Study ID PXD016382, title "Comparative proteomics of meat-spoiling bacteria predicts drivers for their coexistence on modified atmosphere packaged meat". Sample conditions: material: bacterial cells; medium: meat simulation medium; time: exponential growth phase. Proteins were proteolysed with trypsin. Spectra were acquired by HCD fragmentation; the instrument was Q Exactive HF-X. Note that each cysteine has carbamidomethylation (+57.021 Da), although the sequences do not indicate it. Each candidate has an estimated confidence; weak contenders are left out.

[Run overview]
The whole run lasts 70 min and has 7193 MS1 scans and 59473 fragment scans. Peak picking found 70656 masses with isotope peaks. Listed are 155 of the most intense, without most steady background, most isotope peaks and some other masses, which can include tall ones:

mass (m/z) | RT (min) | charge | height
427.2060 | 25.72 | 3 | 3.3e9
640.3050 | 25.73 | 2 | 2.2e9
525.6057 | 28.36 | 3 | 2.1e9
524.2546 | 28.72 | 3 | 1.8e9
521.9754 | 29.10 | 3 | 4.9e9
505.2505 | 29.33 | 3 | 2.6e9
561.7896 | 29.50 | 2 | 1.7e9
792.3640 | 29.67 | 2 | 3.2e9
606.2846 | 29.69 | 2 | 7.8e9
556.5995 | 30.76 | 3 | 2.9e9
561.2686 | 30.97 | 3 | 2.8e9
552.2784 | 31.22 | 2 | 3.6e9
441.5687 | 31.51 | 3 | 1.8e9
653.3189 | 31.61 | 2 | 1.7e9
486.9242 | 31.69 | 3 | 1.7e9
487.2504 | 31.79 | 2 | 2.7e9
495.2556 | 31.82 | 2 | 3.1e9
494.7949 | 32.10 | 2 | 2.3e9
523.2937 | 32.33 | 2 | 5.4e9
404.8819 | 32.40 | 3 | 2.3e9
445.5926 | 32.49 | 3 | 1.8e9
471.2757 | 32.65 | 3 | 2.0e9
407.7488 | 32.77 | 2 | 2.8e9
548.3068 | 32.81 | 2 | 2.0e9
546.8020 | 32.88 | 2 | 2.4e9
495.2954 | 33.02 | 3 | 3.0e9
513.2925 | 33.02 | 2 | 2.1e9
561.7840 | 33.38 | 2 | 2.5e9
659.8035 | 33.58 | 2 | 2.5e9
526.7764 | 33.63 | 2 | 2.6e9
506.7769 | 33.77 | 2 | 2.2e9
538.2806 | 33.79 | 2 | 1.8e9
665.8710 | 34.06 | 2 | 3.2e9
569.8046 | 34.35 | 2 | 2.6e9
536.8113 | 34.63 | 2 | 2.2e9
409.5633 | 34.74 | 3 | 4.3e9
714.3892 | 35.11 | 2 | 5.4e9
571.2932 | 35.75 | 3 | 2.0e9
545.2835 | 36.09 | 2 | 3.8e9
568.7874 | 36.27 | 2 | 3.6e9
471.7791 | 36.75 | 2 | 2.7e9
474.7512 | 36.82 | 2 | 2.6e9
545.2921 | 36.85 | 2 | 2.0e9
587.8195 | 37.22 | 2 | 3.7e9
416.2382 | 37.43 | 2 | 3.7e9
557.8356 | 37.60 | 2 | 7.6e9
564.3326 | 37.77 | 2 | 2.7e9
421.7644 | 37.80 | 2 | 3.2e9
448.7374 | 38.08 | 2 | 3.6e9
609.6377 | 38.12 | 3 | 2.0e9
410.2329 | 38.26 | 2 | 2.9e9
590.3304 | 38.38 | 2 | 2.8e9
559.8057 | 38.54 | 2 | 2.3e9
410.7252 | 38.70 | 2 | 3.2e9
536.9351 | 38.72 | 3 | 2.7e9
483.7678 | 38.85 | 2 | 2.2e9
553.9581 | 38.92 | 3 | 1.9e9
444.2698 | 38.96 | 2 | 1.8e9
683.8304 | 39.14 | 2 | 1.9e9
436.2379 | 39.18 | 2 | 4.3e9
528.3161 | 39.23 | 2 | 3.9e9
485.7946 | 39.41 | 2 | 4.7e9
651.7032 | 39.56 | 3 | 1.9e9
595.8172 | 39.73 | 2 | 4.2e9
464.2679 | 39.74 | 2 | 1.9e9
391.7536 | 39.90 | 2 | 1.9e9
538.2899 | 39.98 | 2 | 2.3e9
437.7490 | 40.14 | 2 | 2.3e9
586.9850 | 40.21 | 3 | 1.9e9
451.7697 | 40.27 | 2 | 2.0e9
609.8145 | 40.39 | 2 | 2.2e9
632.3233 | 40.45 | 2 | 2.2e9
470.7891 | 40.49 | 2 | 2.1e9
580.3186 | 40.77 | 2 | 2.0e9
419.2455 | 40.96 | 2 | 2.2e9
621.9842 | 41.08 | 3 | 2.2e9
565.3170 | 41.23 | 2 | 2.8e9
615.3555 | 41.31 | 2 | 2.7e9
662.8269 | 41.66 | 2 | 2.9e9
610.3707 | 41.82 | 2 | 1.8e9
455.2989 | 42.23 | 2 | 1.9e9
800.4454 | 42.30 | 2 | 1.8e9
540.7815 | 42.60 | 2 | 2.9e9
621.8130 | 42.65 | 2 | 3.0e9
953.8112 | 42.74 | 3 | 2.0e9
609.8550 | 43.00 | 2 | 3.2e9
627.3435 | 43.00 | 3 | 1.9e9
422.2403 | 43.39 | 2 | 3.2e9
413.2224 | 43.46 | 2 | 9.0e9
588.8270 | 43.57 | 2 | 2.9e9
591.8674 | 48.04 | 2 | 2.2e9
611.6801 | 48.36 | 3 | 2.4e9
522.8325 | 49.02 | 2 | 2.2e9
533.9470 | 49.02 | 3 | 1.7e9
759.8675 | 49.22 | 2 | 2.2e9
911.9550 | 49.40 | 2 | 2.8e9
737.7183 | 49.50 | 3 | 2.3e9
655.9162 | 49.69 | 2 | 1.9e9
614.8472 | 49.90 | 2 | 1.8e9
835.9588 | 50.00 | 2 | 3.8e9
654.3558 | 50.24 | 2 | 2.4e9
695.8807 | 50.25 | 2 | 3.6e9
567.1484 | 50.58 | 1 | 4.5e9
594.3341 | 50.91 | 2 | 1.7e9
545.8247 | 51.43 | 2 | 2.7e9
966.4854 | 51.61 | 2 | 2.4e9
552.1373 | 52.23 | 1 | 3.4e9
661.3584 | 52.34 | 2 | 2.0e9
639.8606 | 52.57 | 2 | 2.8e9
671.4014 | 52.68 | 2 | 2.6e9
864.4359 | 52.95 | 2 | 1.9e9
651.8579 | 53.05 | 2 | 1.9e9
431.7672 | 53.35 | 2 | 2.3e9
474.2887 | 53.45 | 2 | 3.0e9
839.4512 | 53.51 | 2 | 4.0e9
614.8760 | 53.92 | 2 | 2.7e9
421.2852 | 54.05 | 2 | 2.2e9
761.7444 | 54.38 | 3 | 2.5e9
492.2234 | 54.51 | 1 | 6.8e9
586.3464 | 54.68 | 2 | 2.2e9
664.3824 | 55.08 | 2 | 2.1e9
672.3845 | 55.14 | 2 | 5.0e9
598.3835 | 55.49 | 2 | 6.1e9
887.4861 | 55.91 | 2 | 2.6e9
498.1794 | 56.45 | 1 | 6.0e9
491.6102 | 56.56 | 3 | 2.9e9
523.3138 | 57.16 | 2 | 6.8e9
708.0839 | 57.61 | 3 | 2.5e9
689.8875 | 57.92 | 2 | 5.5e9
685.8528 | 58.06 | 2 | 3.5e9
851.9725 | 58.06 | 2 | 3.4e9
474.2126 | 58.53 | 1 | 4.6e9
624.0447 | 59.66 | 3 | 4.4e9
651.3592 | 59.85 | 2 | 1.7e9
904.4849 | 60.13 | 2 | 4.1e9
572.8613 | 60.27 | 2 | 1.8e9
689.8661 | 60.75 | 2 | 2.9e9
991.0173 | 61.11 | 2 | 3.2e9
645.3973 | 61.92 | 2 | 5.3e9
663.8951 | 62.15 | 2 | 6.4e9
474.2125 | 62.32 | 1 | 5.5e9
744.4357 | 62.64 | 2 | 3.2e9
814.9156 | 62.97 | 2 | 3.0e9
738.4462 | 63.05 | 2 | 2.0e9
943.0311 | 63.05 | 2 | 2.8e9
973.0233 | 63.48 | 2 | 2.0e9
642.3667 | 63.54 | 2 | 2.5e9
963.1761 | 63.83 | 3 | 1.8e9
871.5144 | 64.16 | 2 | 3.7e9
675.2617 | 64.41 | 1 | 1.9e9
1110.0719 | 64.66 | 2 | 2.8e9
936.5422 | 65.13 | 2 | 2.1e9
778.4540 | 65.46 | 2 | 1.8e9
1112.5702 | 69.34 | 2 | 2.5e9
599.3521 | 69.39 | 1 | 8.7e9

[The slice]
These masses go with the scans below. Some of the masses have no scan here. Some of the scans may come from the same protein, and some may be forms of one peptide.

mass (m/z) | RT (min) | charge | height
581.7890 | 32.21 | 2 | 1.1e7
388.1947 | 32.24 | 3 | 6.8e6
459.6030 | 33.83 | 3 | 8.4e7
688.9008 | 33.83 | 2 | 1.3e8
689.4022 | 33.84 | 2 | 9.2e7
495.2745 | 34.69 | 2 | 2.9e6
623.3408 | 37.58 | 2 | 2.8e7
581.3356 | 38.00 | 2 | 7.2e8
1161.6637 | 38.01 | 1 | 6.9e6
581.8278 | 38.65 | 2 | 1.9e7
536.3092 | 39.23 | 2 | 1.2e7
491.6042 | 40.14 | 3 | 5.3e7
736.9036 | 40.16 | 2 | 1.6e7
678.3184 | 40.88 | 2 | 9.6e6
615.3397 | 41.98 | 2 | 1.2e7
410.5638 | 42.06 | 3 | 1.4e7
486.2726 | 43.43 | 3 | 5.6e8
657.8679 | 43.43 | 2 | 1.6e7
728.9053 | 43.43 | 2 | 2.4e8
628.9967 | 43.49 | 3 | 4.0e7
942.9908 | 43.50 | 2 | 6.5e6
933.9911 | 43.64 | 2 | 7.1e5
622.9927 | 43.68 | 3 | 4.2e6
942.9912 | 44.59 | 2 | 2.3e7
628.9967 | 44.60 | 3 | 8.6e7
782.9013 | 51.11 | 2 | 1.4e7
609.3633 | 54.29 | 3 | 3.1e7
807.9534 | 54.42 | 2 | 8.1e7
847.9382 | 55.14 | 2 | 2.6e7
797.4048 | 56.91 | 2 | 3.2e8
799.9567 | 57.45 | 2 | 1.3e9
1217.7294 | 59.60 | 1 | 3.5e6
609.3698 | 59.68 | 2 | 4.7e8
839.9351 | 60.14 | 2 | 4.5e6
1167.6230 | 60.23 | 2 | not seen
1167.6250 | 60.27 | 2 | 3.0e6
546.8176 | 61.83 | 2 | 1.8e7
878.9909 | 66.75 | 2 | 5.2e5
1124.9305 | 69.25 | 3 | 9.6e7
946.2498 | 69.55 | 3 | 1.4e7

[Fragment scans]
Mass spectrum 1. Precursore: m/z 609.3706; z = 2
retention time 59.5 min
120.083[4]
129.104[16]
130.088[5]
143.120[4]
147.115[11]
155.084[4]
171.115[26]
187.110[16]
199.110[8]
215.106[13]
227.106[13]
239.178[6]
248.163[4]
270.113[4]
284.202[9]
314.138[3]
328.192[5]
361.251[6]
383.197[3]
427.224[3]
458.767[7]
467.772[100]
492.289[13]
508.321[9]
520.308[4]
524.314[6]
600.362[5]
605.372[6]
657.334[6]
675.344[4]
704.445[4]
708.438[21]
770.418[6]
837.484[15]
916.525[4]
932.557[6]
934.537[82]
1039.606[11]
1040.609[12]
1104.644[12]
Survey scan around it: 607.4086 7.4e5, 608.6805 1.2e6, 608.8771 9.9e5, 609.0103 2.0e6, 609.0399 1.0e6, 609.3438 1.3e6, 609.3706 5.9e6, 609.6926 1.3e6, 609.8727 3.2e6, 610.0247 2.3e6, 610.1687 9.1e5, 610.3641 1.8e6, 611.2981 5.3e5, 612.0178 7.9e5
Labelled peaks: y1 (147.115); y3 (361.251); y4 (508.321); y6 (708.438); y7 (837.484); y8 (934.537); y8^2 (467.772); y9^2 (524.314); y10 (1104.644); b2 (171.115); b3 (284.202); y1-H2O (129.104); y1-NH3 (130.088); y8-H2O (916.525); y8-H2O^2 (458.767); b5-H2O (492.289); a2 (143.120); parent-H2O^2 (600.362); int(PE-CO) (199.110); int(PE) (227.106); int(PES) (314.138); int(LPES) (427.224); int(PESIFT) (675.344); imm. F (120.083)
Peptide candidates:
  IGLPESIFTIK: almost certain, 99%
Protein: Acetate kinase (ackA, A0A2R8A1N6)

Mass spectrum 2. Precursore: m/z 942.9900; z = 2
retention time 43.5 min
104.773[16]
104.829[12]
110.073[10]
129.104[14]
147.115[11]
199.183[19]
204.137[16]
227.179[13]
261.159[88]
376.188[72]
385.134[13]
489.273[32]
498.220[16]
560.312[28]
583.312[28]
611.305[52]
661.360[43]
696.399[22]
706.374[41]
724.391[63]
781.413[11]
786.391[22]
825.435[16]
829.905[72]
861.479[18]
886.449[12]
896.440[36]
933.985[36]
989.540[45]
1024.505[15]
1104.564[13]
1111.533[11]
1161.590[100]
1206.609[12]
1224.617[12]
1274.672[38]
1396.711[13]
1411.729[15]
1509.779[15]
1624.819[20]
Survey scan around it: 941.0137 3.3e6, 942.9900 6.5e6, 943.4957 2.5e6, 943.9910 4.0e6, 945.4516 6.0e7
Labelled peaks: y1 (147.115); y2 (204.137); y3 (261.159); y4 (376.188); y5 (489.273); y6 (560.312); y7 (661.360); y9 (861.479); y11 (989.540); y12 (1104.564); y13 (1161.590); y14 (1274.672); y15 (1411.729); y15^2 (706.374); y16^2 (786.391); y17^2 (829.905); y18^2 (886.449); b2 (227.179); b5 (611.305); b6 (724.391); b7 (781.413); b8 (896.440); b10 (1024.505); b11 (1111.533); b12 (1224.617); b14 (1396.711); b16 (1624.819); y1-H2O (129.104); b12-H2O (1206.609); a2 (199.183); a5 (583.312); a6 (696.399); parent-H2O^2 (933.985); int(SCH) (385.134); int(ISCH) (498.220); imm. H (110.073)
Peptide candidates:
  LISCHLGN[Deamidated]GASITAIDGGK: almost certain, 99%
Protein: Acetate kinase (ackA, A0A2R8A1N6)

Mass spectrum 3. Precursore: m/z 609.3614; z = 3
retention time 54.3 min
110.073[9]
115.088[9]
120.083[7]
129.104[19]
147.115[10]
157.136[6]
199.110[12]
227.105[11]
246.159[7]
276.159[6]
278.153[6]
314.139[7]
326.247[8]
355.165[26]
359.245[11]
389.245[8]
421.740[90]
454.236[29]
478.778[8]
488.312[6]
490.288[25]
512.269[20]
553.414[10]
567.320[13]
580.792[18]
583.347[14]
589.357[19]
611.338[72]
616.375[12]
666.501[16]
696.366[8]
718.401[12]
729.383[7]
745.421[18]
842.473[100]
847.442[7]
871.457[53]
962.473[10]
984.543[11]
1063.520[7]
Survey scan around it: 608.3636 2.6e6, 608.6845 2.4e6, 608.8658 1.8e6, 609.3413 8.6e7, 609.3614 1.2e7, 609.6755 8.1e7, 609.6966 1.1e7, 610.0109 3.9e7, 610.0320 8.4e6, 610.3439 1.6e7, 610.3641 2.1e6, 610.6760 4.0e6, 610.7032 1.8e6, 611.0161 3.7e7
Labelled peaks: y2 (246.159); y3 (359.245); y4 (490.288); y5 (589.357); y6 (718.401); y7 (847.442); y8 (962.473); y9 (1063.520); y10^2 (580.792); b5 (553.414); b6 (666.501)
Peptide candidates:
  VKVLLIPTDEEVMIAR: almost certain, 99%
Protein: Acetate kinase (ackA, A0A2R8A1N6)
Looks chimeric with: GGFIHVPYIPEQVIEK, charge 3, m/z 609.34; its peaks: y1 (147.115); y2 (276.159); y3 (389.245); y4 (488.312); b5 (512.269); b6 (611.338); y5 (616.375); y6 (745.421); y7 (842.473); b8 (871.457); b9 (984.543)

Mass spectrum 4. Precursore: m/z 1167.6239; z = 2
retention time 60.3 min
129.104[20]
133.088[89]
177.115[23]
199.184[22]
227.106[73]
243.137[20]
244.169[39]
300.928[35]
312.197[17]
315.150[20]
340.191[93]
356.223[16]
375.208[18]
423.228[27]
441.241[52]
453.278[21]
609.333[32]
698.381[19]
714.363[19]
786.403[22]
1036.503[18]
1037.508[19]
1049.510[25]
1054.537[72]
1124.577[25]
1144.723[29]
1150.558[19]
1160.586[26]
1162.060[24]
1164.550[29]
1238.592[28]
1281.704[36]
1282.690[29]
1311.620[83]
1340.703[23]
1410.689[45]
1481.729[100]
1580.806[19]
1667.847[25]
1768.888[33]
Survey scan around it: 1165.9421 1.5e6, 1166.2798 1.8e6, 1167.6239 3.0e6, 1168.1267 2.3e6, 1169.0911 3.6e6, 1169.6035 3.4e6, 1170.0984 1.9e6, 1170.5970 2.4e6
Labelled peaks: y2 (244.169); y3 (375.208); y6 (714.363); y9 (1049.510); y10 (1164.550); y11 (1311.620); y12 (1410.689); y13 (1481.729); y14 (1580.806); y15 (1667.847); y16 (1768.888); y19^2 (1054.537); b4 (453.278); y1-H2O (129.104); a2 (199.184); int(LPE) (340.191); int(PEIT) (441.241)
Peptide candidates:
  LLPEITSVAVFDTSFHTTMPK: almost certain, 99%
Protein: Acetate kinase (ackA, A0A2R8A1N6)

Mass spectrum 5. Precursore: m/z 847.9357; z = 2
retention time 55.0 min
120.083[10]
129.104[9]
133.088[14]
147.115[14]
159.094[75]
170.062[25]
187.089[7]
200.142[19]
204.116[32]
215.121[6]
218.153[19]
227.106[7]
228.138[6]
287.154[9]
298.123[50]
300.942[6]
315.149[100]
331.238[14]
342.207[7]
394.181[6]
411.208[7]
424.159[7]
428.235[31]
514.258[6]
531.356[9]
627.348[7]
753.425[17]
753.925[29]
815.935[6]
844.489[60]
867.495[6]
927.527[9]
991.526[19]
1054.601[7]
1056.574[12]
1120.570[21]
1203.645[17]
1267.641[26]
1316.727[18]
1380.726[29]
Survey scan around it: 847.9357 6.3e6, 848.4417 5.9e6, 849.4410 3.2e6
Labelled peaks: y1 (147.115); y2 (218.153); y3 (331.238); y5 (531.356); y8 (844.489); y9 (991.526); y10 (1120.570); y11 (1267.641); y12 (1380.726); b2 (315.149); b3 (428.235); y1-H2O (129.104); y2-H2O (200.142); y9-CH4SO (927.527); y10-CH4SO (1056.574); y11-CH4SO (1203.645); y12-CH4SO (1316.727); b2-NH3 (298.123); b3-NH3 (411.208); a2 (287.154); parent-CH4SO^2 (815.935); int(FEM[Oxidation]) (424.159); int(PSETV) (514.258); imm. F (120.083); imm. W (159.094)
Peptide candidates:
  WQLFEM[Oxidation]PSETVIAK: almost certain, 99%
Protein: Acetate kinase (ackA, A0A2R8A1N6)

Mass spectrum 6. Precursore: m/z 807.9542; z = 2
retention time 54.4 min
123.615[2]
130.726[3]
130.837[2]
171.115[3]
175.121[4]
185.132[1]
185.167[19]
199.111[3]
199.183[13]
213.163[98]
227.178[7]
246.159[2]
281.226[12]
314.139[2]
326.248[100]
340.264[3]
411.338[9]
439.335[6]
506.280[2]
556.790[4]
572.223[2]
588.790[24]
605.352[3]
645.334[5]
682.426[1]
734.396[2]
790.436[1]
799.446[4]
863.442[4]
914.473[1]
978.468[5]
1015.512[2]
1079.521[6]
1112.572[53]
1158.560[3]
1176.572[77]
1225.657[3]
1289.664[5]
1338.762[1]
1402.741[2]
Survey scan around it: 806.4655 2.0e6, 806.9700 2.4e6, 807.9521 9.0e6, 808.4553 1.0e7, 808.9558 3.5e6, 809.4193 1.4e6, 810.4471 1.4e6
Labelled peaks: y1 (175.121); y2 (246.159); y4 (506.280); y5 (605.352); y6 (734.396); y7 (863.442); y8 (978.468); y9 (1079.521); y10 (1176.572); y10^2 (588.790); y11 (1289.664); y11^2 (645.334); y12 (1402.741); b2 (213.163); b3 (326.248); b4 (439.335); y8-CH4SO (914.473); y9-CH4SO (1015.512); y10-CH4SO (1112.572); y10-H2O (1158.560); y10-CH4SO^2 (556.790); y11-CH4SO (1225.657); a2 (185.167); a4 (411.338); parent-NH3^2 (799.446); int(PT-CO) (171.115); int(IA) (185.132); int(PT) (199.111); int(LL-CO) (199.183); int(LL) (227.178); int(PTD) (314.139); int(LLI) (340.264)
Peptide candidates:
  VLLIPTDEEVM[Oxidation]IAR: almost certain, 99%
Protein: Acetate kinase (ackA, A0A2R8A1N6)

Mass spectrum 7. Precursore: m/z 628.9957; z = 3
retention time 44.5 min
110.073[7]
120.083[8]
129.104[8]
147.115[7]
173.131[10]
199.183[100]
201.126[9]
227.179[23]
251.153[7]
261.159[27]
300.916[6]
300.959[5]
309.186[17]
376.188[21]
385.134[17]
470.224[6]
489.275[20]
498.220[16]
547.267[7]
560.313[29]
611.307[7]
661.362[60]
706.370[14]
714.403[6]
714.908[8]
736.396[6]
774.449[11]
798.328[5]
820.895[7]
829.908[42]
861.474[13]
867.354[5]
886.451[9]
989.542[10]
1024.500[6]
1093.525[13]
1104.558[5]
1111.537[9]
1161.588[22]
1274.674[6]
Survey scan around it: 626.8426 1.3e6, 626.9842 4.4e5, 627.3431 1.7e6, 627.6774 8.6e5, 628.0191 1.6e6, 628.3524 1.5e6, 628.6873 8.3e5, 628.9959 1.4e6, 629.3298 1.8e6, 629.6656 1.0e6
Same neutral mass as scan 2, in a different charge state. The peaks in common include scan 2's y9, y11, y12, y13, y14, y15^2, y17^2 and y18^2.
Labelled peaks: y1 (147.115); y3 (261.159); y4 (376.188); y5 (489.275); y6 (560.313); y7 (661.362); y8 (774.449); y9 (861.474); y11 (989.542); y12 (1104.558); y13 (1161.588); y14 (1274.674); y15^2 (706.370); y17^2 (829.908); y18^2 (886.451); b2 (227.179); b5 (611.307); b10 (1024.500); b11 (1111.537); y1-H2O (129.104); y17-H2O^2 (820.895); b11-H2O (1093.525); b11-H2O^2 (547.267); a2 (199.183); int(IS-CO) (173.131); int(IS) (201.126); int(HL) (251.153); int(SCH) (385.134); int(ISCH) (498.220); imm. H (110.073)
Peptide candidates:
  LISCHLGN[Deamidated]GASITAIDGGK: almost certain, 98%
Protein: Acetate kinase (ackA, A0A2R8A1N6)

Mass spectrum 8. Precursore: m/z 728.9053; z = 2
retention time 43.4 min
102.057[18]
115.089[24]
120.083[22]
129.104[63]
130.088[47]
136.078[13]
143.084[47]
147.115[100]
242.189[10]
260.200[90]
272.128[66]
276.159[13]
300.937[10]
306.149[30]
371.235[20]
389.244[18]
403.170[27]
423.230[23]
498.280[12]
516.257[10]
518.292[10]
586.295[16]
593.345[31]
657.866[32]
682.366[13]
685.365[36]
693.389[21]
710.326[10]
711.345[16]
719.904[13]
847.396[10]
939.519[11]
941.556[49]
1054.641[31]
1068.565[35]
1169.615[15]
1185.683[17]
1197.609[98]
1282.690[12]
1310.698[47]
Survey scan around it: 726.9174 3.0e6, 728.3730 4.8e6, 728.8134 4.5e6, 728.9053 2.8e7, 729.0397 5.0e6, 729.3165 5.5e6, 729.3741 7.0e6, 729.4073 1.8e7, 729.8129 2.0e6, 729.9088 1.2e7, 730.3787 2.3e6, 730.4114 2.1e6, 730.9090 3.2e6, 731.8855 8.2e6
Labelled peaks: y1 (147.115); y2 (260.200); y3 (389.244); y4 (518.292); y8 (941.556); y9 (1054.641); y10 (1185.683); y10^2 (593.345); y11^2 (657.866); y12^2 (693.389); b2 (143.084); b3 (272.128); b4 (403.170); b5 (516.257); b9 (939.519); b10 (1068.565); b11 (1197.609); b12 (1310.698); y1-H2O (129.104); y1-NH3 (130.088); y2-H2O (242.189); y3-H2O (371.235); a2 (115.089); a11 (1169.615); parent-H2O^2 (719.904); imm. E (102.057)
Peptide candidates:
  AAEMLGRPLEELK: almost certain, 99%
Protein: Acetate kinase (ackA, A0A2R8A1N6)

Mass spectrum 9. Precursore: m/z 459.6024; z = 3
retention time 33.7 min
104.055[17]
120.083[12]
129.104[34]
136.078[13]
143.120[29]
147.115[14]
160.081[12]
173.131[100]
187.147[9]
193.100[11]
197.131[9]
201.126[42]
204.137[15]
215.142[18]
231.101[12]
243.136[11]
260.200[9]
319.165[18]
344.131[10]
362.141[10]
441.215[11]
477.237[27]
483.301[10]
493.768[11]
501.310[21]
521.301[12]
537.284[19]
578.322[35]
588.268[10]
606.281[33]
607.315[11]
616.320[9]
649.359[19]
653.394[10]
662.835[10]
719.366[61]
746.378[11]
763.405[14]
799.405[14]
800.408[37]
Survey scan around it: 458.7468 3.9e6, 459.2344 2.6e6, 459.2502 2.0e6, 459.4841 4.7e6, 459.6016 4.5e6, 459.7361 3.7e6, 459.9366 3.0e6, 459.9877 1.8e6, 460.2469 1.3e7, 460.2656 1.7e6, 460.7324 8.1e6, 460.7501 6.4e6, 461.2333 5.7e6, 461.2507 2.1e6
Labelled peaks: y1 (147.115); y2 (260.200); y5 (521.301); y6 (578.322); y7 (649.359); y8 (763.405); b5 (501.310); y1-H2O (129.104); y8-NH3 (746.378); b5-H2O (483.301)
Peptide candidates:
  SKTIAINAGSSSLK: almost certain, 99%
Protein: Acetate kinase (ackA, A0A2R8A1N6)

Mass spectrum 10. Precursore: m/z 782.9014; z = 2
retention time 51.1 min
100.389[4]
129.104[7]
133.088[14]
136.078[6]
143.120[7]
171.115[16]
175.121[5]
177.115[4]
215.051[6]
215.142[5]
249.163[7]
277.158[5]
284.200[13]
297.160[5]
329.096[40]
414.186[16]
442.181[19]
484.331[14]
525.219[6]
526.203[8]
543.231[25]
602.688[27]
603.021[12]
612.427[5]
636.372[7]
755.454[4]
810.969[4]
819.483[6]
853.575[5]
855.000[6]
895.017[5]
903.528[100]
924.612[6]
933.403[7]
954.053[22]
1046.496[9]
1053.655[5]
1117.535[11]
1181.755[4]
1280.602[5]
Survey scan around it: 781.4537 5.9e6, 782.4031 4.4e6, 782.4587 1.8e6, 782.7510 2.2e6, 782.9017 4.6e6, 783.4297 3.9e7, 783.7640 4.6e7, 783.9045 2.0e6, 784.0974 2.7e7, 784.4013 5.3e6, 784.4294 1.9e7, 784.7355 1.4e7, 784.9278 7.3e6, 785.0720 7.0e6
Labelled peaks: none made
Peptide candidates: not identified

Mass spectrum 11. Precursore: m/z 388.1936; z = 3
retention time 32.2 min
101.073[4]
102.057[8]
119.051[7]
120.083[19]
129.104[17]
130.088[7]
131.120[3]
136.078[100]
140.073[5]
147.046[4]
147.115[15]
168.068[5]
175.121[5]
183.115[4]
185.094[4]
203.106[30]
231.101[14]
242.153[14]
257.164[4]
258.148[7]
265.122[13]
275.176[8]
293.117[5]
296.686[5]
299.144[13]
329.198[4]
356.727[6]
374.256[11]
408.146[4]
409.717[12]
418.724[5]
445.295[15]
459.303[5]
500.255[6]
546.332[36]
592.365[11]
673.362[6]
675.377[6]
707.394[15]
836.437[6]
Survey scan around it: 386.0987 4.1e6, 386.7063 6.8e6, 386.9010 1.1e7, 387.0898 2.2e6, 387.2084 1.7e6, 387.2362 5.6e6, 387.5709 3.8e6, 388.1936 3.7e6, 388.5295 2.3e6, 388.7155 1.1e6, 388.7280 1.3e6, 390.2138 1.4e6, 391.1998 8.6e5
Labelled peaks: y1 (147.115); y3 (374.256); y4 (445.295); y5 (592.365); y5^2 (296.686); y6 (707.394); y7 (836.437); y7^2 (418.724); y8^2 (500.255); y1-H2O (129.104); y1-NH3 (130.088); y7-H2O^2 (409.717); a2 (299.144); int(YE-CO) (265.122); int(YE) (293.117); int(YED) (408.146); imm. E (102.057); imm. F (120.083); imm. Y (136.078)
Peptide candidates:
  YYEDFAARK: almost certain, 99%
Protein: Acetate kinase (ackA, A0A2R8A1N6)

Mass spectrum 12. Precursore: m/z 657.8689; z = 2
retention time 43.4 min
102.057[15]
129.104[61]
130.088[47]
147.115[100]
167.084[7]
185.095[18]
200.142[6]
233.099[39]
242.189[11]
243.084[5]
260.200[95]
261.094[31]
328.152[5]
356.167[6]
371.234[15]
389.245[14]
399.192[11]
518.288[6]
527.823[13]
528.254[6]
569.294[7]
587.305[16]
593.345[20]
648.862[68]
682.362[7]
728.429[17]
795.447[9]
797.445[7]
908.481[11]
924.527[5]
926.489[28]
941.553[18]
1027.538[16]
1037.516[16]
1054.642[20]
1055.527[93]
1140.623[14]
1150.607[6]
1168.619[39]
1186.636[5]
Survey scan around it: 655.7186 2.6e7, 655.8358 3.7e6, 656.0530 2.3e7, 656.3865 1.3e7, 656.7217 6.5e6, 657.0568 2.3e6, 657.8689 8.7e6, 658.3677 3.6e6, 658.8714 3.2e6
Relative to scan 8, the neutral mass is about 142.07 Da lighter. The two peak together, so the shorter may have broken off the longer in the ion source. Recurring here: scan 8's y1, y2, y3, y4, y8, y9 and y10^2. Moved by the same mass: that scan's b4 to 261.094 (b2 here), b9 to 797.445 (b7 here), b10 to 926.489 (b8 here), b11 to 1055.527 (b9 here), b12 to 1168.619 (b10 here).
Labelled peaks: y1 (147.115); y2 (260.200); y3 (389.245); y4 (518.288); y6 (728.429); y8 (941.553); y9 (1054.642); y9^2 (527.823); y10^2 (593.345); b2 (261.094); b5 (587.305); b7 (797.445); b8 (926.489); b9 (1055.527); b10 (1168.619); y1-H2O (129.104); y1-NH3 (130.088); y2-H2O (242.189); y3-H2O (371.234); y8-NH3 (924.527); b2-H2O (243.084); b3-H2O (356.167); b5-H2O (569.294); b8-H2O (908.481); b9-H2O (1037.516); b10-H2O (1150.607); a1 (102.057); a2 (233.099); a9 (1027.538); a10 (1140.623); parent-H2O^2 (648.862)
Peptide candidates:
  EMLGRPLEELK: almost certain, 99%
Protein: Acetate kinase (ackA, A0A2R8A1N6)

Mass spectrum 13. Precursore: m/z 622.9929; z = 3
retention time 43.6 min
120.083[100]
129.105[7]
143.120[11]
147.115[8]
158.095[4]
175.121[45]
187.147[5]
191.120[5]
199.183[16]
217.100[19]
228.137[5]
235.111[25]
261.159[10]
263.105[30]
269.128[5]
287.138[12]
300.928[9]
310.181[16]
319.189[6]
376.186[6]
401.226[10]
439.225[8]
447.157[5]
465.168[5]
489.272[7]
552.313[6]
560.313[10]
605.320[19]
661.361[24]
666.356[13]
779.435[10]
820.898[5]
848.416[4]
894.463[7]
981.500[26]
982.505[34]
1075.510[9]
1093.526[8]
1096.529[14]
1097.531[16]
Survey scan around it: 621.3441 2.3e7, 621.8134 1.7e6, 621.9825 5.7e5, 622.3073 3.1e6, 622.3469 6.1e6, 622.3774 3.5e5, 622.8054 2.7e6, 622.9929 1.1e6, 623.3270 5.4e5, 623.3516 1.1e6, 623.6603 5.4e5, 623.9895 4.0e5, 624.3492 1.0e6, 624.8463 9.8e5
Labelled peaks: y1 (147.115); y3 (261.159); y4 (376.186); y5 (489.272); y6 (560.313); y7 (661.361); y17^2 (820.898); b11 (1093.526); y1-H2O (129.105); b11-H2O (1075.510); a2 (199.183)
Peptide candidates:
  LISCHLGN[Ammonia-loss]GASITAIDGGK: less likely, 35%
Protein: Acetate kinase (ackA, A0A2R8A1N6), if the peptide is right

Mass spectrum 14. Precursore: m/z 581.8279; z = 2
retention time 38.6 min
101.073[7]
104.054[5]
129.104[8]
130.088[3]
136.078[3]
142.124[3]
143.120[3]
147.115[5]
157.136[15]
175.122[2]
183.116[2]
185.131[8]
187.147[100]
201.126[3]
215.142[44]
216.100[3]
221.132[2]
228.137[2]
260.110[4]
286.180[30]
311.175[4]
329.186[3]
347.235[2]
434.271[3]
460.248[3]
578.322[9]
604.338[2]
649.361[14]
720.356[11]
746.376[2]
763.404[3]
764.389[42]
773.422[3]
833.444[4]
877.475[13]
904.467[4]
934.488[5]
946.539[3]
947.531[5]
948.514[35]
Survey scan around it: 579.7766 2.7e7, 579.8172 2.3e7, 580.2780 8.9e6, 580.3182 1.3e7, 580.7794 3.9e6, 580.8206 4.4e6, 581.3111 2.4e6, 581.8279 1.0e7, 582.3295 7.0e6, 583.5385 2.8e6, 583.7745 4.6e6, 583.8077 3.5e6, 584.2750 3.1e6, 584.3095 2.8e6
Relative to scan 9, the neutral mass is about 214.14 Da lighter. Shared peaks include scan 9's y1, y6 and y7.
Labelled peaks: y1 (147.115); y3 (347.235); y4 (434.271); y6 (578.322); y7 (649.361); y8 (764.389); y9 (877.475); y10 (948.514); b2 (215.142); b3 (286.180); y1-H2O (129.104); y1-NH3 (130.088); y8-H2O (746.376); a2 (187.147); int(IA-CO) (157.136); int(SL-H2O) (183.116); int(IA) (185.131); int(SL) (201.126); int(AGS) (216.100)
Peptide candidates:
  TIAIN[Deamidated]AGSSSLK: almost certain, 99%
Protein: Acetate kinase (ackA, A0A2R8A1N6)

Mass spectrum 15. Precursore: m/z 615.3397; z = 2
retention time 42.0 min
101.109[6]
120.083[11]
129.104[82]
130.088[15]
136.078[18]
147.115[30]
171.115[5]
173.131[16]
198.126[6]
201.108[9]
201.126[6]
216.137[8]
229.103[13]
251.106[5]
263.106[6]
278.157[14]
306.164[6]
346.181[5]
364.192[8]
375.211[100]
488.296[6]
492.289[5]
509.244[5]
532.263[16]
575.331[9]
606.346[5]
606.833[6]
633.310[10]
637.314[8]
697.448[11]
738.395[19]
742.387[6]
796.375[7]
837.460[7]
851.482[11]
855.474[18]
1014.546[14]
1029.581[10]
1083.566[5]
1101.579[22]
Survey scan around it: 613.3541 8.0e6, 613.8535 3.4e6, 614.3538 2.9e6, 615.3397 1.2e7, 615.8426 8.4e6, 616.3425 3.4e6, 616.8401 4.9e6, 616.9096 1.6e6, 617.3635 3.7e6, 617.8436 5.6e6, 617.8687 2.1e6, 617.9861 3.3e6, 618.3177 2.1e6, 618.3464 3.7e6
Labelled peaks: y1 (147.115); y2 (278.157); y3 (375.211); y4 (488.296); y5 (575.331); y6 (738.395); y7 (851.482); y8 (1014.546); y9 (1101.579); b2 (216.137); b4 (492.289); b6 (742.387); b7 (855.474); b9 (1083.566); y1-H2O (129.104); y1-NH3 (130.088); b2-H2O (198.126); b7-H2O (837.460); a1 (101.109); parent-NH3^2 (606.833); int(SI-CO) (173.131); int(PM-CO) (201.108); int(SI) (201.126); int(PM) (229.103); int(SY) (251.106); int(SYL-H2O) (346.181); int(SYL) (364.192); imm. Y (136.078)
Peptide candidates:
  KSYLYSIPMK: almost certain, 99%
Protein: Acetate kinase (ackA, A0A2R8A1N6)

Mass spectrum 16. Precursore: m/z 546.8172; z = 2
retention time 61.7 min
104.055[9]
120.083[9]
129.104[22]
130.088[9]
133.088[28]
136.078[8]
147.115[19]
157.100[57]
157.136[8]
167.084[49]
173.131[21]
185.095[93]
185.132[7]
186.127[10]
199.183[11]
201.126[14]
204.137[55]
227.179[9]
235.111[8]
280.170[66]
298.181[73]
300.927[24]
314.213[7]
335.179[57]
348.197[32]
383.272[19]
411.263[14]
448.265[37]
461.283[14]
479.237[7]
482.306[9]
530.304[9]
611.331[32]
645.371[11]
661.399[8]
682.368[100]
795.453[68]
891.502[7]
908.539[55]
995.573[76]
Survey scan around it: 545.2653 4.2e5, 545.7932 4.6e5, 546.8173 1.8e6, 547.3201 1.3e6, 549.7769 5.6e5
Labelled peaks: y1 (147.115); y2 (204.137); y3 (335.179); y4 (448.265); y5 (611.331); y6 (682.368); y7 (795.453); y8 (908.539); y9 (995.573); b2 (185.095); b3 (298.181); b4 (411.263); b5 (482.306); b6 (645.371); y1-H2O (129.104); y1-NH3 (130.088); y2-H2O (186.127); b2-H2O (167.084); b3-H2O (280.170); a2 (157.100); a4 (383.272); int(IA-CO) (157.136); int(SL-CO) (173.131); int(IA) (185.132); int(LI-CO) (199.183); int(SL) (201.126); int(LI) (227.179); int(AY) (235.111); int(SLI) (314.213); int(IAY) (348.197); int(LIAY) (461.283); int(AYLM) (479.237); imm. M (104.055); imm. Y (136.078)
Peptide candidates:
  PSLIAYLMGK: almost certain, 99%
Protein: Acetate kinase (ackA, A0A2R8A1N6)

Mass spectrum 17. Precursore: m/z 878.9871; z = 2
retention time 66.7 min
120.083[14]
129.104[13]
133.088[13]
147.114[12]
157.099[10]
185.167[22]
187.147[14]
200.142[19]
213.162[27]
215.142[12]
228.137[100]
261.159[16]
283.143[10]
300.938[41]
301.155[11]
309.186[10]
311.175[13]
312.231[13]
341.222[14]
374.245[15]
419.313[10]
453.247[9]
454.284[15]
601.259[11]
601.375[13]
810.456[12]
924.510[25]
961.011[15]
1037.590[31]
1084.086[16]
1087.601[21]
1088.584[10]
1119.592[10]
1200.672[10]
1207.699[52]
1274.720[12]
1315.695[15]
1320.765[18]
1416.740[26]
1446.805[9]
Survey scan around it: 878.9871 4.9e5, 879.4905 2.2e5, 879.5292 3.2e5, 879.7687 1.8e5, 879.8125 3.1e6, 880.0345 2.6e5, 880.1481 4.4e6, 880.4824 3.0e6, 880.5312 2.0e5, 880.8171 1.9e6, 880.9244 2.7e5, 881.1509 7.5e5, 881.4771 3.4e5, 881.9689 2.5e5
Labelled peaks: y1 (147.114); y2 (261.159); y3 (374.245); y5 (601.375); y9 (1087.601); y10 (1200.672); y11 (1315.695); y12 (1416.740); b2 (228.137); b3 (341.222); y1-H2O (129.104); a2 (200.142); imm. F (120.083)
Peptide candidates:
  LNITDIN[Ammonia-loss]EFINILNK: more likely than not, 70%
Protein: Acetate kinase (ackA, A0A2R8A1N6), if the peptide is right

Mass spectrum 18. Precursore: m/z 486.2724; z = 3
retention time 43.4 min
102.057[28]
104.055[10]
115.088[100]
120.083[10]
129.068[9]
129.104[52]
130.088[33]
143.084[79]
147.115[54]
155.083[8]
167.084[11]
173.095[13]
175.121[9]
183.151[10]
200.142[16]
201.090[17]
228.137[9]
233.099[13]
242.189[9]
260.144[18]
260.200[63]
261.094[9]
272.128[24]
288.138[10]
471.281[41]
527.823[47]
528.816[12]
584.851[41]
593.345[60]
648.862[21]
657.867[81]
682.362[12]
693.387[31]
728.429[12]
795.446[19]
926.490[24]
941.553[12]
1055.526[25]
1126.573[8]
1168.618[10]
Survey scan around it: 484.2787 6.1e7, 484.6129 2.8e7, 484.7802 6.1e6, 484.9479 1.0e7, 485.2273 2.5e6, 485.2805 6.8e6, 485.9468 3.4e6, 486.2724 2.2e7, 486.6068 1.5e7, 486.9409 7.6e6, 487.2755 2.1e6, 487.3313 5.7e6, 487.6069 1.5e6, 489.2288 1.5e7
The same neutral mass as scan 8, at another charge and at about the same time. Shared peaks include that scan's b2, b3, y1, y2, y8, y10^2, y11^2 and y12^2.
Labelled peaks: y1 (147.115); y2 (260.200); y6 (728.429); y8 (941.553); y8^2 (471.281); y9^2 (527.823); y10^2 (593.345); y11^2 (657.867); y12^2 (693.387); b2 (143.084); b3 (272.128); y1-H2O (129.104); y1-NH3 (130.088); y2-H2O (242.189); y11-H2O^2 (648.862); a2 (115.088); int(AE-CO) (173.095); int(AE) (201.090); int(EM-CO) (233.099); int(EM) (261.094); imm. E (102.057); imm. M (104.055)
Peptide candidates:
  AAEMLGRPLEELK: almost certain, 99%
Protein: Acetate kinase (ackA, A0A2R8A1N6)

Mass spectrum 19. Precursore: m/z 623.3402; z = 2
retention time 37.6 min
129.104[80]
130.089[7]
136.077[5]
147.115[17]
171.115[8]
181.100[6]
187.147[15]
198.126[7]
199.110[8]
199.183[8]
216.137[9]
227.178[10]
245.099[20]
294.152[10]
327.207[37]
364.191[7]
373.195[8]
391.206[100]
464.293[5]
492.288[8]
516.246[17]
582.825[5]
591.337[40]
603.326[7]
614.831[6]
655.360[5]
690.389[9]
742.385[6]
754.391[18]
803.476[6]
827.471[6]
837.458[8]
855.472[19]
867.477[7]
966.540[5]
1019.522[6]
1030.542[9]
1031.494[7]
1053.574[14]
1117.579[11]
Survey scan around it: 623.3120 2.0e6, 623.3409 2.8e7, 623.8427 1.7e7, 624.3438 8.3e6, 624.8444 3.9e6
Relative to scan 15, the neutral mass is about 16.00 Da heavier. Shared peaks include scan 15's b2, b4, b6, b7 and y1. Shifted by that mass: scan 15's y2 to 294.152, y3 to 391.206, y6 to 754.391, y7 to 867.477, y8 to 1030.542.
Labelled peaks: y1 (147.115); y2 (294.152); y3 (391.206); y6 (754.391); y7 (867.477); y8 (1030.542); y9 (1117.579); b2 (216.137); b4 (492.288); b5 (655.360); b6 (742.385); b7 (855.472); y1-H2O (129.104); y1-NH3 (130.089); y3-CH4SO (327.207); y3-H2O (373.195); y6-CH4SO (690.389); y7-CH4SO (803.476); y8-CH4SO (966.540); y9-CH4SO (1053.574); b2-H2O (198.126); b2-NH3 (199.110); b7-H2O (837.458); a4 (464.293); parent-CH4SO^2 (591.337); parent-NH3^2 (614.831); int(PM[Oxidation]) (245.099); int(SYL) (364.191); imm. Y (136.077)
Peptide candidates:
  KSYLYSIPM[Oxidation]K: almost certain, 99%
Protein: Acetate kinase (ackA, A0A2R8A1N6)

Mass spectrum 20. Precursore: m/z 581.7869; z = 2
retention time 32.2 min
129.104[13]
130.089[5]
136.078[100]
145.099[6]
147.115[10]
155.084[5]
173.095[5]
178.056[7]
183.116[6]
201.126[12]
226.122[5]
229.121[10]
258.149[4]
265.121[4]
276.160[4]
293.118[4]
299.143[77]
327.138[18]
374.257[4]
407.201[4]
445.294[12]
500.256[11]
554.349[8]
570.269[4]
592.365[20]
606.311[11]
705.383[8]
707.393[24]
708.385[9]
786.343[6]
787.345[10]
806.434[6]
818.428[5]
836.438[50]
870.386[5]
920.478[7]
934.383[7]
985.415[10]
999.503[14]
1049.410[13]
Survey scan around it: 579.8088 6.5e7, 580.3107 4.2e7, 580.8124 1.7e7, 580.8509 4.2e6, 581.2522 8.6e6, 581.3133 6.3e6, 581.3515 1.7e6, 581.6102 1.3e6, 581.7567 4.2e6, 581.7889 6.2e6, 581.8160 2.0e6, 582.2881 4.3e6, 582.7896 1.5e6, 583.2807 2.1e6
Same neutral mass as scan 11, in a different charge state and at about the same time. Recurring here: that scan's y1, y3, y4, y5, y6, y7 and y8^2.
Labelled peaks: y1 (147.115); y3 (374.257); y4 (445.294); y5 (592.365); y6 (707.393); y7 (836.438); y8 (999.503); y8^2 (500.256); b2 (327.138); y1-H2O (129.104); y1-NH3 (130.089); y7-H2O (818.428); a2 (299.143); int(YE-CO) (265.121); int(YE) (293.118); imm. Y (136.078)
Peptide candidates:
  YYEDFAARK: almost certain, 99%
Protein: Acetate kinase (ackA, A0A2R8A1N6)

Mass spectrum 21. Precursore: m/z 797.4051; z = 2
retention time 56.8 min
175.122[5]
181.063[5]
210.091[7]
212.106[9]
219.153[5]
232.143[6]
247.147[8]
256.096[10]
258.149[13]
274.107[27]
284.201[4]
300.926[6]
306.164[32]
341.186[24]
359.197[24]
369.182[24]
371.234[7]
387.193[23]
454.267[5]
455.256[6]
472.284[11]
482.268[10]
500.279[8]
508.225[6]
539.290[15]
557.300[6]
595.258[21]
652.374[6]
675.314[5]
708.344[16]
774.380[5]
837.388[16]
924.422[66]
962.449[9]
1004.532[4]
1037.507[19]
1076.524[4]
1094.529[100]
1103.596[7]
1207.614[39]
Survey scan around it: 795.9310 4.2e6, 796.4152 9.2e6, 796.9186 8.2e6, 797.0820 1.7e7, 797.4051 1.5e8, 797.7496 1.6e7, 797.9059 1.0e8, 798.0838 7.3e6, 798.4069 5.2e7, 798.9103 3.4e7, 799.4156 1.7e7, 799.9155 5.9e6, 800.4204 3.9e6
Labelled peaks: y1 (175.122); y2 (306.164); y4 (508.225); y5 (595.258); y6 (708.344); y7 (837.388); y8 (924.422); y9 (1037.507); y10 (1094.529); y11 (1207.614); b3 (274.107); b4 (387.193); b5 (500.279); b6 (557.300); y10-H2O (1076.524); b3-H2O (256.096); b4-H2O (369.182); b5-H2O (482.268); b6-H2O (539.290); b7-H2O (652.374); a4 (359.197); a5 (472.284); int(SGL) (258.149); int(GLL) (284.201); int(SGLL) (371.234)
Peptide candidates:
  ESGLLGLSEISSDMR: almost certain, 99%
Protein: Acetate kinase (ackA, A0A2R8A1N6)

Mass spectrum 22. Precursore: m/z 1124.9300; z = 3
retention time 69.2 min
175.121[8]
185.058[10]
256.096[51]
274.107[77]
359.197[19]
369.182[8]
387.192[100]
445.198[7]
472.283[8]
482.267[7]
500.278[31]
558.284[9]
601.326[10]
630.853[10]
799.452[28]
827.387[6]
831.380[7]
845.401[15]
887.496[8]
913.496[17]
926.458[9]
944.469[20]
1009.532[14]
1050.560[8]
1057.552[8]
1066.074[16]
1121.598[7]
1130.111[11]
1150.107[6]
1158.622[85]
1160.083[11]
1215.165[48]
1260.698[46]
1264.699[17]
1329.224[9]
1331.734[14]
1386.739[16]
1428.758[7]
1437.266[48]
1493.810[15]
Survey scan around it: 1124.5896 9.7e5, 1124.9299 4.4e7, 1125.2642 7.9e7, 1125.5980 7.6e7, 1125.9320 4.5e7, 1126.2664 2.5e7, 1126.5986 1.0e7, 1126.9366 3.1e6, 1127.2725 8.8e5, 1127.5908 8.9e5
Labelled peaks: y1 (175.121); y8 (799.452); y9 (913.496); y10 (1050.560); y12 (1260.698); y12^2 (630.853); y13 (1331.734); y17^2 (887.496); y19^2 (1009.532); y20^2 (1066.074); y21^2 (1130.111); y22^2 (1158.622); y23^2 (1215.165); y24^2 (1264.699); y25^2 (1329.224); y26^2 (1386.739); y27^2 (1437.266); y28^2 (1493.810); b3 (274.107); b4 (387.192); b5 (500.278); b6 (601.326); b8 (845.401); b9 (944.469); b10 (1057.552); y21-NH3^2 (1121.598); y22-NH3^2 (1150.107); b2-H2O (185.058); b3-H2O (256.096); b4-H2O (369.182); b5-H2O (482.267); b8-H2O (827.387); b9-H2O (926.458); a4 (359.197); a5 (472.283); int(TDEV) (445.198)
Peptide candidates:
  DSALITDEVLGQIEDLSELAPLHNPANATGIR: almost certain, 99%
Protein: Acetate kinase (ackA, A0A2R8A1N6)

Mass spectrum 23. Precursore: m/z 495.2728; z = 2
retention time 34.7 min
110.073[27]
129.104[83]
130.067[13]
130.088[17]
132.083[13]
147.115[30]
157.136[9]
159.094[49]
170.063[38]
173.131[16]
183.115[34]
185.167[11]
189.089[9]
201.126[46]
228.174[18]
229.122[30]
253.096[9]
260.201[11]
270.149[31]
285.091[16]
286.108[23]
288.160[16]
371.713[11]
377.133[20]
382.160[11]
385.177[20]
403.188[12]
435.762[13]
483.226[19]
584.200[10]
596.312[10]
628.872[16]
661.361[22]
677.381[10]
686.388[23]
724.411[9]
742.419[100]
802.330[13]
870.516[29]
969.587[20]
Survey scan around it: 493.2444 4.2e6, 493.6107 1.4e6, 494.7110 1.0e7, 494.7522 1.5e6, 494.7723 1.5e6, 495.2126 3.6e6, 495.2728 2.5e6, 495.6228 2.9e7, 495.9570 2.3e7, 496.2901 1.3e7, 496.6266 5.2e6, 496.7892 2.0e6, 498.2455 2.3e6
Labelled peaks: y1 (147.115); y7 (661.361); y1-NH3 (130.088)
Peptide candidates:
  GASITAIDGGK: about even, 45%
Protein: Acetate kinase (ackA, A0A2R8A1N6), if the peptide is right

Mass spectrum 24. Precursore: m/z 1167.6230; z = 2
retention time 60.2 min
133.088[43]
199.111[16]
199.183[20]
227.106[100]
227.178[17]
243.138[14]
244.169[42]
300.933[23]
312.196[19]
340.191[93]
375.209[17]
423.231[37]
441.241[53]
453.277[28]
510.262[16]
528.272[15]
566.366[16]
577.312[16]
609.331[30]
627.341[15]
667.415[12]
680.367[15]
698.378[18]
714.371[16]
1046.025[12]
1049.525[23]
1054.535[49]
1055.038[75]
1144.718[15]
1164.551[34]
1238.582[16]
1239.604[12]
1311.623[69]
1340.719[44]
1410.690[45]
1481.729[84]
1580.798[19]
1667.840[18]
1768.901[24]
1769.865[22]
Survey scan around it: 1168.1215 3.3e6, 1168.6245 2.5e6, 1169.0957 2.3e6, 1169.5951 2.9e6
The same precursor as scan 4 and at about the same time. Recurring here: that scan's y9, y10, y11, y12, y13, y14, y15 and y19^2.
Labelled peaks: y2 (244.169); y3 (375.209); y5 (577.312); y6 (714.371); y9 (1049.525); y10 (1164.551); y11 (1311.623); y12 (1410.690); y13 (1481.729); y14 (1580.798); y15 (1667.840); y19^2 (1054.535); b2 (227.178); b4 (453.277); b5 (566.366); b6 (667.415); a2 (199.183); int(PE-CO) (199.111); int(PE) (227.106); int(EI) (243.138); int(LPE) (340.191); int(PEIT) (441.241); int(PEITS) (528.272); int(PEITSV) (627.341); y19^2 iso1 (1055.038)
Peptide candidates:
  LLPEITSVAVFDTSFHTTMPK: almost certain, 99%
Protein: Acetate kinase (ackA, A0A2R8A1N6)

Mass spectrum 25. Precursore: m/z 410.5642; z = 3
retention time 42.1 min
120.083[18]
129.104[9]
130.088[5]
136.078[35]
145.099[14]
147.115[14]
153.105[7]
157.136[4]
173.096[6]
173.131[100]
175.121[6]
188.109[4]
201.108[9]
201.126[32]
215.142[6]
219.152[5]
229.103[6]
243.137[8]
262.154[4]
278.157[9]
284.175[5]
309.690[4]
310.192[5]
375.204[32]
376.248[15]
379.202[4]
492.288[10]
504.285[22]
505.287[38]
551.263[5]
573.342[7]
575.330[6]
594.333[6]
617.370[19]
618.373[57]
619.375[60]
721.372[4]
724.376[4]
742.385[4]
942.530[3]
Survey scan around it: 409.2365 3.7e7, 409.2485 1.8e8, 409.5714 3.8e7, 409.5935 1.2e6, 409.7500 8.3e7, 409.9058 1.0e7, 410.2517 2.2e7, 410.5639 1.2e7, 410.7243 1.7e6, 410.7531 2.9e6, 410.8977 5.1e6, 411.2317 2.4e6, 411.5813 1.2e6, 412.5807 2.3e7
The same neutral mass as scan 15, at another charge and at about the same time. Shared peaks include that scan's b4, b6, y1, y2 and y5.
Labelled peaks: y1 (147.115); y2 (278.157); y3^2 (188.109); y5 (575.330); b3 (379.202); b4 (492.288); b6 (742.385); y1-H2O (129.104); y1-NH3 (130.088); y6-NH3 (721.372); b6-H2O (724.376); imm. Y (136.078)
Peptide candidates:
  KSYLYSIPMK: almost certain, 99%
Protein: Acetate kinase (ackA, A0A2R8A1N6)

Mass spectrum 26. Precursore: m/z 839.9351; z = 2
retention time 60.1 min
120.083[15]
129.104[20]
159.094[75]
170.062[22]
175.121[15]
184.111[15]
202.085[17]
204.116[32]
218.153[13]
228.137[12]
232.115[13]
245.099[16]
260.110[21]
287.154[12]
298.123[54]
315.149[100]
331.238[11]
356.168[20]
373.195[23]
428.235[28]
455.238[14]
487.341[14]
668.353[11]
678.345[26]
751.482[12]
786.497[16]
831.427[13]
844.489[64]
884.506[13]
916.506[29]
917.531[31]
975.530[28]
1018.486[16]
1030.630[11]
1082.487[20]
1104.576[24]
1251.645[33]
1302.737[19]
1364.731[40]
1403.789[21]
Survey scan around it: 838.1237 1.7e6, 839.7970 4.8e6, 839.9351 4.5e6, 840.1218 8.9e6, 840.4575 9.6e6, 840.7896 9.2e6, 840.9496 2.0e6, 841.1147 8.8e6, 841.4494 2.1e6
Against scan 5, the neutral mass is about 16.00 Da lighter. Recurring here: that scan's b2, b3, y2, y3 and y8. Shifted by that mass: scan 5's y9 to 975.530, y10 to 1104.576, y11 to 1251.645, y12 to 1364.731.
Labelled peaks: y2 (218.153); y3 (331.238); y8 (844.489); y9 (975.530); y10 (1104.576); y11 (1251.645); y12 (1364.731); b2 (315.149); b3 (428.235); y1-H2O (129.104); b2-NH3 (298.123); a2 (287.154); parent-NH3^2 (831.427); imm. F (120.083); imm. W (159.094)
Peptide candidates:
  WQLFEMPSETVIAK: highly likely, 85%
Protein: Acetate kinase (ackA, A0A2R8A1N6)

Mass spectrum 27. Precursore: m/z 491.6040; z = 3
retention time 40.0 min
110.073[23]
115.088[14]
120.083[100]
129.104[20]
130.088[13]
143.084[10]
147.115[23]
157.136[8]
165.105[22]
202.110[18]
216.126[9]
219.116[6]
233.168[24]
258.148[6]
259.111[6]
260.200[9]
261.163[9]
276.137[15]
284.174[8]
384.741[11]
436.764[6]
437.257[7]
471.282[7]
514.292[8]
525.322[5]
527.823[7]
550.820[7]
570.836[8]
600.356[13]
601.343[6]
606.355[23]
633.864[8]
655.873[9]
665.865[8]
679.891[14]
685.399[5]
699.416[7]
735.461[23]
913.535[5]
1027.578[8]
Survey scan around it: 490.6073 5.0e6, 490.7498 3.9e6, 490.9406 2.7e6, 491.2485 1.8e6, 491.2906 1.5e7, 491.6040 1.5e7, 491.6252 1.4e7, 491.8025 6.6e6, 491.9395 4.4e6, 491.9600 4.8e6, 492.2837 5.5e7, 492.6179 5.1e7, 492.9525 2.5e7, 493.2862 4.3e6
Against scan 8, the neutral mass is about 15.99 Da heavier. Recurring here: scan 8's b2, y1 and y2. Shifted by that mass, divided by the ion's charge: scan 8's y10^2 to 601.343, y11^2 to 665.865.
Labelled peaks: y1 (147.115); y2 (260.200); y8^2 (471.282); y9^2 (527.823); y10^2 (601.343); y11^2 (665.865); b2 (143.084); y1-H2O (129.104); y1-NH3 (130.088); y11-CH4SO^2 (633.864); a2 (115.088)
Peptide candidates:
  AAEM[Oxidation]LGRPLEELK: almost certain, 99%
Protein: Acetate kinase (ackA, A0A2R8A1N6)

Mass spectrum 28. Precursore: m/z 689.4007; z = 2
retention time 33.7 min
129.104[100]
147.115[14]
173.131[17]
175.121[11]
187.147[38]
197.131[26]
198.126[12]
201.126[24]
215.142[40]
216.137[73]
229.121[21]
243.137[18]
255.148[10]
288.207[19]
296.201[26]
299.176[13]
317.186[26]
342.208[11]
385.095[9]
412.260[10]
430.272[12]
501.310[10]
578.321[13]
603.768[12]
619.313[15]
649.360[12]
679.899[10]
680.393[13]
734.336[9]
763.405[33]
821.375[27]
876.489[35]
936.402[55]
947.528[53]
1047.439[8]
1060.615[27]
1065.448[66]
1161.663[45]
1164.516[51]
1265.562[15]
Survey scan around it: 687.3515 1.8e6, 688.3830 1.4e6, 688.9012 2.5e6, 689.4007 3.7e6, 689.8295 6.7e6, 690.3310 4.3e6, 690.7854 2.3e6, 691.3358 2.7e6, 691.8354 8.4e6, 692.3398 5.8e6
Labelled peaks: y1 (147.115); y6 (578.321); y7 (649.360); y8 (763.405); y9 (876.489); y10 (947.528); y11 (1060.615); y12 (1161.663); b2 (216.137); b3 (317.186); b4 (430.272); b5 (501.310); y1-H2O (129.104); b2-H2O (198.126); b3-H2O (299.176); b4-H2O (412.260); parent-H2O^2 (679.899); parent-NH3^2 (680.393)
Peptide candidates:
  SKTIAINAGSSSLK at M+1: almost certain, 99%
Protein: Acetate kinase (ackA, A0A2R8A1N6)

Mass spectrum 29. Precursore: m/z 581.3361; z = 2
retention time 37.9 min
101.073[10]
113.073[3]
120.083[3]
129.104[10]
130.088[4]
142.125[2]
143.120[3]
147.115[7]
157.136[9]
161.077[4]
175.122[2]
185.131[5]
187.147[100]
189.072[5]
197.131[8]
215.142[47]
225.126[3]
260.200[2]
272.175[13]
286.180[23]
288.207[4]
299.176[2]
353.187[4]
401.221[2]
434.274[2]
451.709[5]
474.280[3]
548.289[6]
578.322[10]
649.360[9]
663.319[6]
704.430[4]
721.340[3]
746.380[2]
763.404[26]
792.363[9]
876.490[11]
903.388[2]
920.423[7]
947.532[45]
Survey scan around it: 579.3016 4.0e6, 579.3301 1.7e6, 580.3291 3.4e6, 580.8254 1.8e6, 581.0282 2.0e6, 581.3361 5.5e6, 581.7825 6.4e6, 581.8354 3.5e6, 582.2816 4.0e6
Relative to scan 14, the neutral mass is about 0.98 Da lighter. Recurring here: scan 14's b2, b3, y1, y6 and y7. Shifted by that mass: scan 14's y8 to 763.404, y9 to 876.490, y10 to 947.532.
Labelled peaks: y1 (147.115); y2 (260.200); y6 (578.322); y7 (649.360); y8 (763.404); y9 (876.490); y10 (947.532); b2 (215.142); b3 (286.180); y1-H2O (129.104); y1-NH3 (130.088); y8-NH3 (746.380); b2-H2O (197.131); a2 (187.147); int(IA-CO) (157.136); int(IA) (185.131); int(AIN) (299.176)
Peptide candidates:
  TIAINAGSSSLK: almost certain, 99%
Protein: Acetate kinase (ackA, A0A2R8A1N6)

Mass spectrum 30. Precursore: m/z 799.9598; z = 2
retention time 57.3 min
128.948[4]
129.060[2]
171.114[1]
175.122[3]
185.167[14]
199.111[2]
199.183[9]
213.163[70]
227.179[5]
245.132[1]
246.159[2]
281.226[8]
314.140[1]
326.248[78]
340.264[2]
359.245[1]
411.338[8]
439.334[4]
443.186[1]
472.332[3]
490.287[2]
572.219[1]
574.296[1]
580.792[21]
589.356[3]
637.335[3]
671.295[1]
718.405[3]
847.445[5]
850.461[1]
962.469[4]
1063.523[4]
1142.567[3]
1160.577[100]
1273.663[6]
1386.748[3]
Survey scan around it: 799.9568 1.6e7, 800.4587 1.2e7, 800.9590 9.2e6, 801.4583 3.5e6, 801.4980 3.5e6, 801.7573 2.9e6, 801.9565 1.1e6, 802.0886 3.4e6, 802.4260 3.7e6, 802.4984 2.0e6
Compared with scan 6, the neutral mass is about 15.99 Da lighter. The peaks in common include scan 6's b2, b3, b4, y1 and y2. Moved by the same mass: that scan's y4 to 490.287, y5 to 589.356, y6 to 718.405, y7 to 847.445, y8 to 962.469.
Labelled peaks: y1 (175.122); y2 (246.159); y3 (359.245); y4 (490.287); y5 (589.356); y6 (718.405); y7 (847.445); y8 (962.469); y9 (1063.523); y10 (1160.577); y10^2 (580.792); y11 (1273.663); y11^2 (637.335); y12 (1386.748); b2 (213.163); b3 (326.248); b4 (439.334); y10-H2O (1142.567); a2 (185.167); a4 (411.338); int(PT-CO) (171.114); int(PT) (199.111); int(LL-CO) (199.183); int(LL) (227.179); int(PTD) (314.140); int(LLI) (340.264); int(PTDE) (443.186); int(PTDEEV) (671.295)
Peptide candidates:
  VLLIPTDEEVMIAR: almost certain, 99%
Protein: Acetate kinase (ackA, A0A2R8A1N6)

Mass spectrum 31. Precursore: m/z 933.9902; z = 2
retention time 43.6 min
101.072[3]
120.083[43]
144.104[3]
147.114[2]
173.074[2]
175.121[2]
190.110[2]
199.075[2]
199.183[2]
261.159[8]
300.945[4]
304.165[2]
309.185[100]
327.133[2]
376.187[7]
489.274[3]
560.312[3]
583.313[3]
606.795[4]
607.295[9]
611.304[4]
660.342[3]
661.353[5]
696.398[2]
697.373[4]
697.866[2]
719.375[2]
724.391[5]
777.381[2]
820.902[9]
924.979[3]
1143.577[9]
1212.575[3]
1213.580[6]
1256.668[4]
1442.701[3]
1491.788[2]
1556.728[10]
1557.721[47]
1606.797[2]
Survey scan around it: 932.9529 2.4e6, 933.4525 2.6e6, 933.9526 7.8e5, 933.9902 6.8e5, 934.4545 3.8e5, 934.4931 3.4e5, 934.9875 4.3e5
Compared with scan 7, the neutral mass is about 18.00 Da lighter. Recurring here: that scan's b5, y1, y3, y4, y5, y6 and y7. Shifted by that mass, divided by the ion's charge: scan 7's y13 to 1143.577, y14 to 1256.668, y15^2 to 697.373, y17^2 to 820.902.
Labelled peaks: y1 (147.114); y3 (261.159); y4 (376.187); y5 (489.274); y6 (560.312); y7 (661.353); y13 (1143.577); y14 (1256.668); y15^2 (697.373); y16^2 (777.381); y17^2 (820.902); b5 (611.304); b6 (724.391); b15 (1491.788); b16 (1606.797); a2 (199.183); a5 (583.313); a6 (696.398); parent-H2O^2 (924.979)
Peptide candidates:
  LISCHLGN[Ammonia-loss]GASITAIDGGK: more likely than not, 70%
Protein: Acetate kinase (ackA, A0A2R8A1N6), if the peptide is right

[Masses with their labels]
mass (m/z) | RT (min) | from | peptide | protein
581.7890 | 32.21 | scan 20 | YYEDFAARK | ackA
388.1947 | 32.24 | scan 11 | YYEDFAARK | ackA
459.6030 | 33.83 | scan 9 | SKTIAINAGSSSLK | ackA
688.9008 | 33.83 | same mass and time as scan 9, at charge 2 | SKTIAINAGSSSLK | ackA
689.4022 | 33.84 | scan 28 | SKTIAINAGSSSLK at M+1 | ackA
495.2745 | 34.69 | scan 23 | GASITAIDGGK (only a guess) | ackA, if the peptide is right
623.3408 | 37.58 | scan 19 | KSYLYSIPM[Oxidation]K | ackA
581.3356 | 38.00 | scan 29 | TIAINAGSSSLK | ackA
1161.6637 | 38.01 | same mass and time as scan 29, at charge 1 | TIAINAGSSSLK | ackA
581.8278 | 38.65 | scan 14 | TIAIN[Deamidated]AGSSSLK | ackA
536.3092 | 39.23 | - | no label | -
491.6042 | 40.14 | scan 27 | AAEM[Oxidation]LGRPLEELK | ackA
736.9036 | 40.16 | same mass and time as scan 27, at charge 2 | AAEM[Oxidation]LGRPLEELK | ackA
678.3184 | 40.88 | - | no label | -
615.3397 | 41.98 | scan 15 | KSYLYSIPMK | ackA
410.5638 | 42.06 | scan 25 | KSYLYSIPMK | ackA
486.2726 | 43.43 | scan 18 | AAEMLGRPLEELK | ackA
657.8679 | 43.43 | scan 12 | EMLGRPLEELK | ackA
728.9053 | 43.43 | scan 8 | AAEMLGRPLEELK | ackA
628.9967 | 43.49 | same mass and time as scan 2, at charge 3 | LISCHLGN[Deamidated]GASITAIDGGK | ackA
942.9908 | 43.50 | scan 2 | LISCHLGN[Deamidated]GASITAIDGGK | ackA
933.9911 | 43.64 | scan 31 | LISCHLGN[Ammonia-loss]GASITAIDGGK (uncertain) | ackA, if the peptide is right
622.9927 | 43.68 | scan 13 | LISCHLGN[Ammonia-loss]GASITAIDGGK (only a guess) | ackA, if the peptide is right
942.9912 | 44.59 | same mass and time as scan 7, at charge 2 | LISCHLGN[Deamidated]GASITAIDGGK | ackA
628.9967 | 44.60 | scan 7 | LISCHLGN[Deamidated]GASITAIDGGK | ackA
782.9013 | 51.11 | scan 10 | no label | -
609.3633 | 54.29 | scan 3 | VKVLLIPTDEEVMIAR | ackA
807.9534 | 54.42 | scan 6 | VLLIPTDEEVM[Oxidation]IAR | ackA
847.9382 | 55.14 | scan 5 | WQLFEM[Oxidation]PSETVIAK | ackA
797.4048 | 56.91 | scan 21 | ESGLLGLSEISSDMR | ackA
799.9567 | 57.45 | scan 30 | VLLIPTDEEVMIAR | ackA
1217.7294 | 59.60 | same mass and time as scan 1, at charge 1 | IGLPESIFTIK | ackA
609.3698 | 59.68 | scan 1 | IGLPESIFTIK | ackA
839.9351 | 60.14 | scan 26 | WQLFEMPSETVIAK | ackA
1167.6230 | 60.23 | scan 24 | LLPEITSVAVFDTSFHTTMPK | ackA
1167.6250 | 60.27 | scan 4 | LLPEITSVAVFDTSFHTTMPK | ackA
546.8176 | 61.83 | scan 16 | PSLIAYLMGK | ackA
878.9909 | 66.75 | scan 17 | LNITDIN[Ammonia-loss]EFINILNK (uncertain) | ackA, if the peptide is right
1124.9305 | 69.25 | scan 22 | DSALITDEVLGQIEDLSELAPLHNPANATGIR | ackA
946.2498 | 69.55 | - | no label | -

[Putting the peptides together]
- Scans 1, 2, 3, 4, 5, 6, 7, 8, 9, 11, 12, 14, 15, 16, 18, 19, 20, 21, 22, 24, 25, 26, 27, 28, 29 and 30: 15 peptides of Acetate kinase (ackA, A0A2R8A1N6). These scans cover residues 2-29, 35-45, 100-131, 136-175, 190-221, 246-255, 271-285 and 374-389 of its 396 residues. Scans 13, 17, 23 and 31 may belong here too.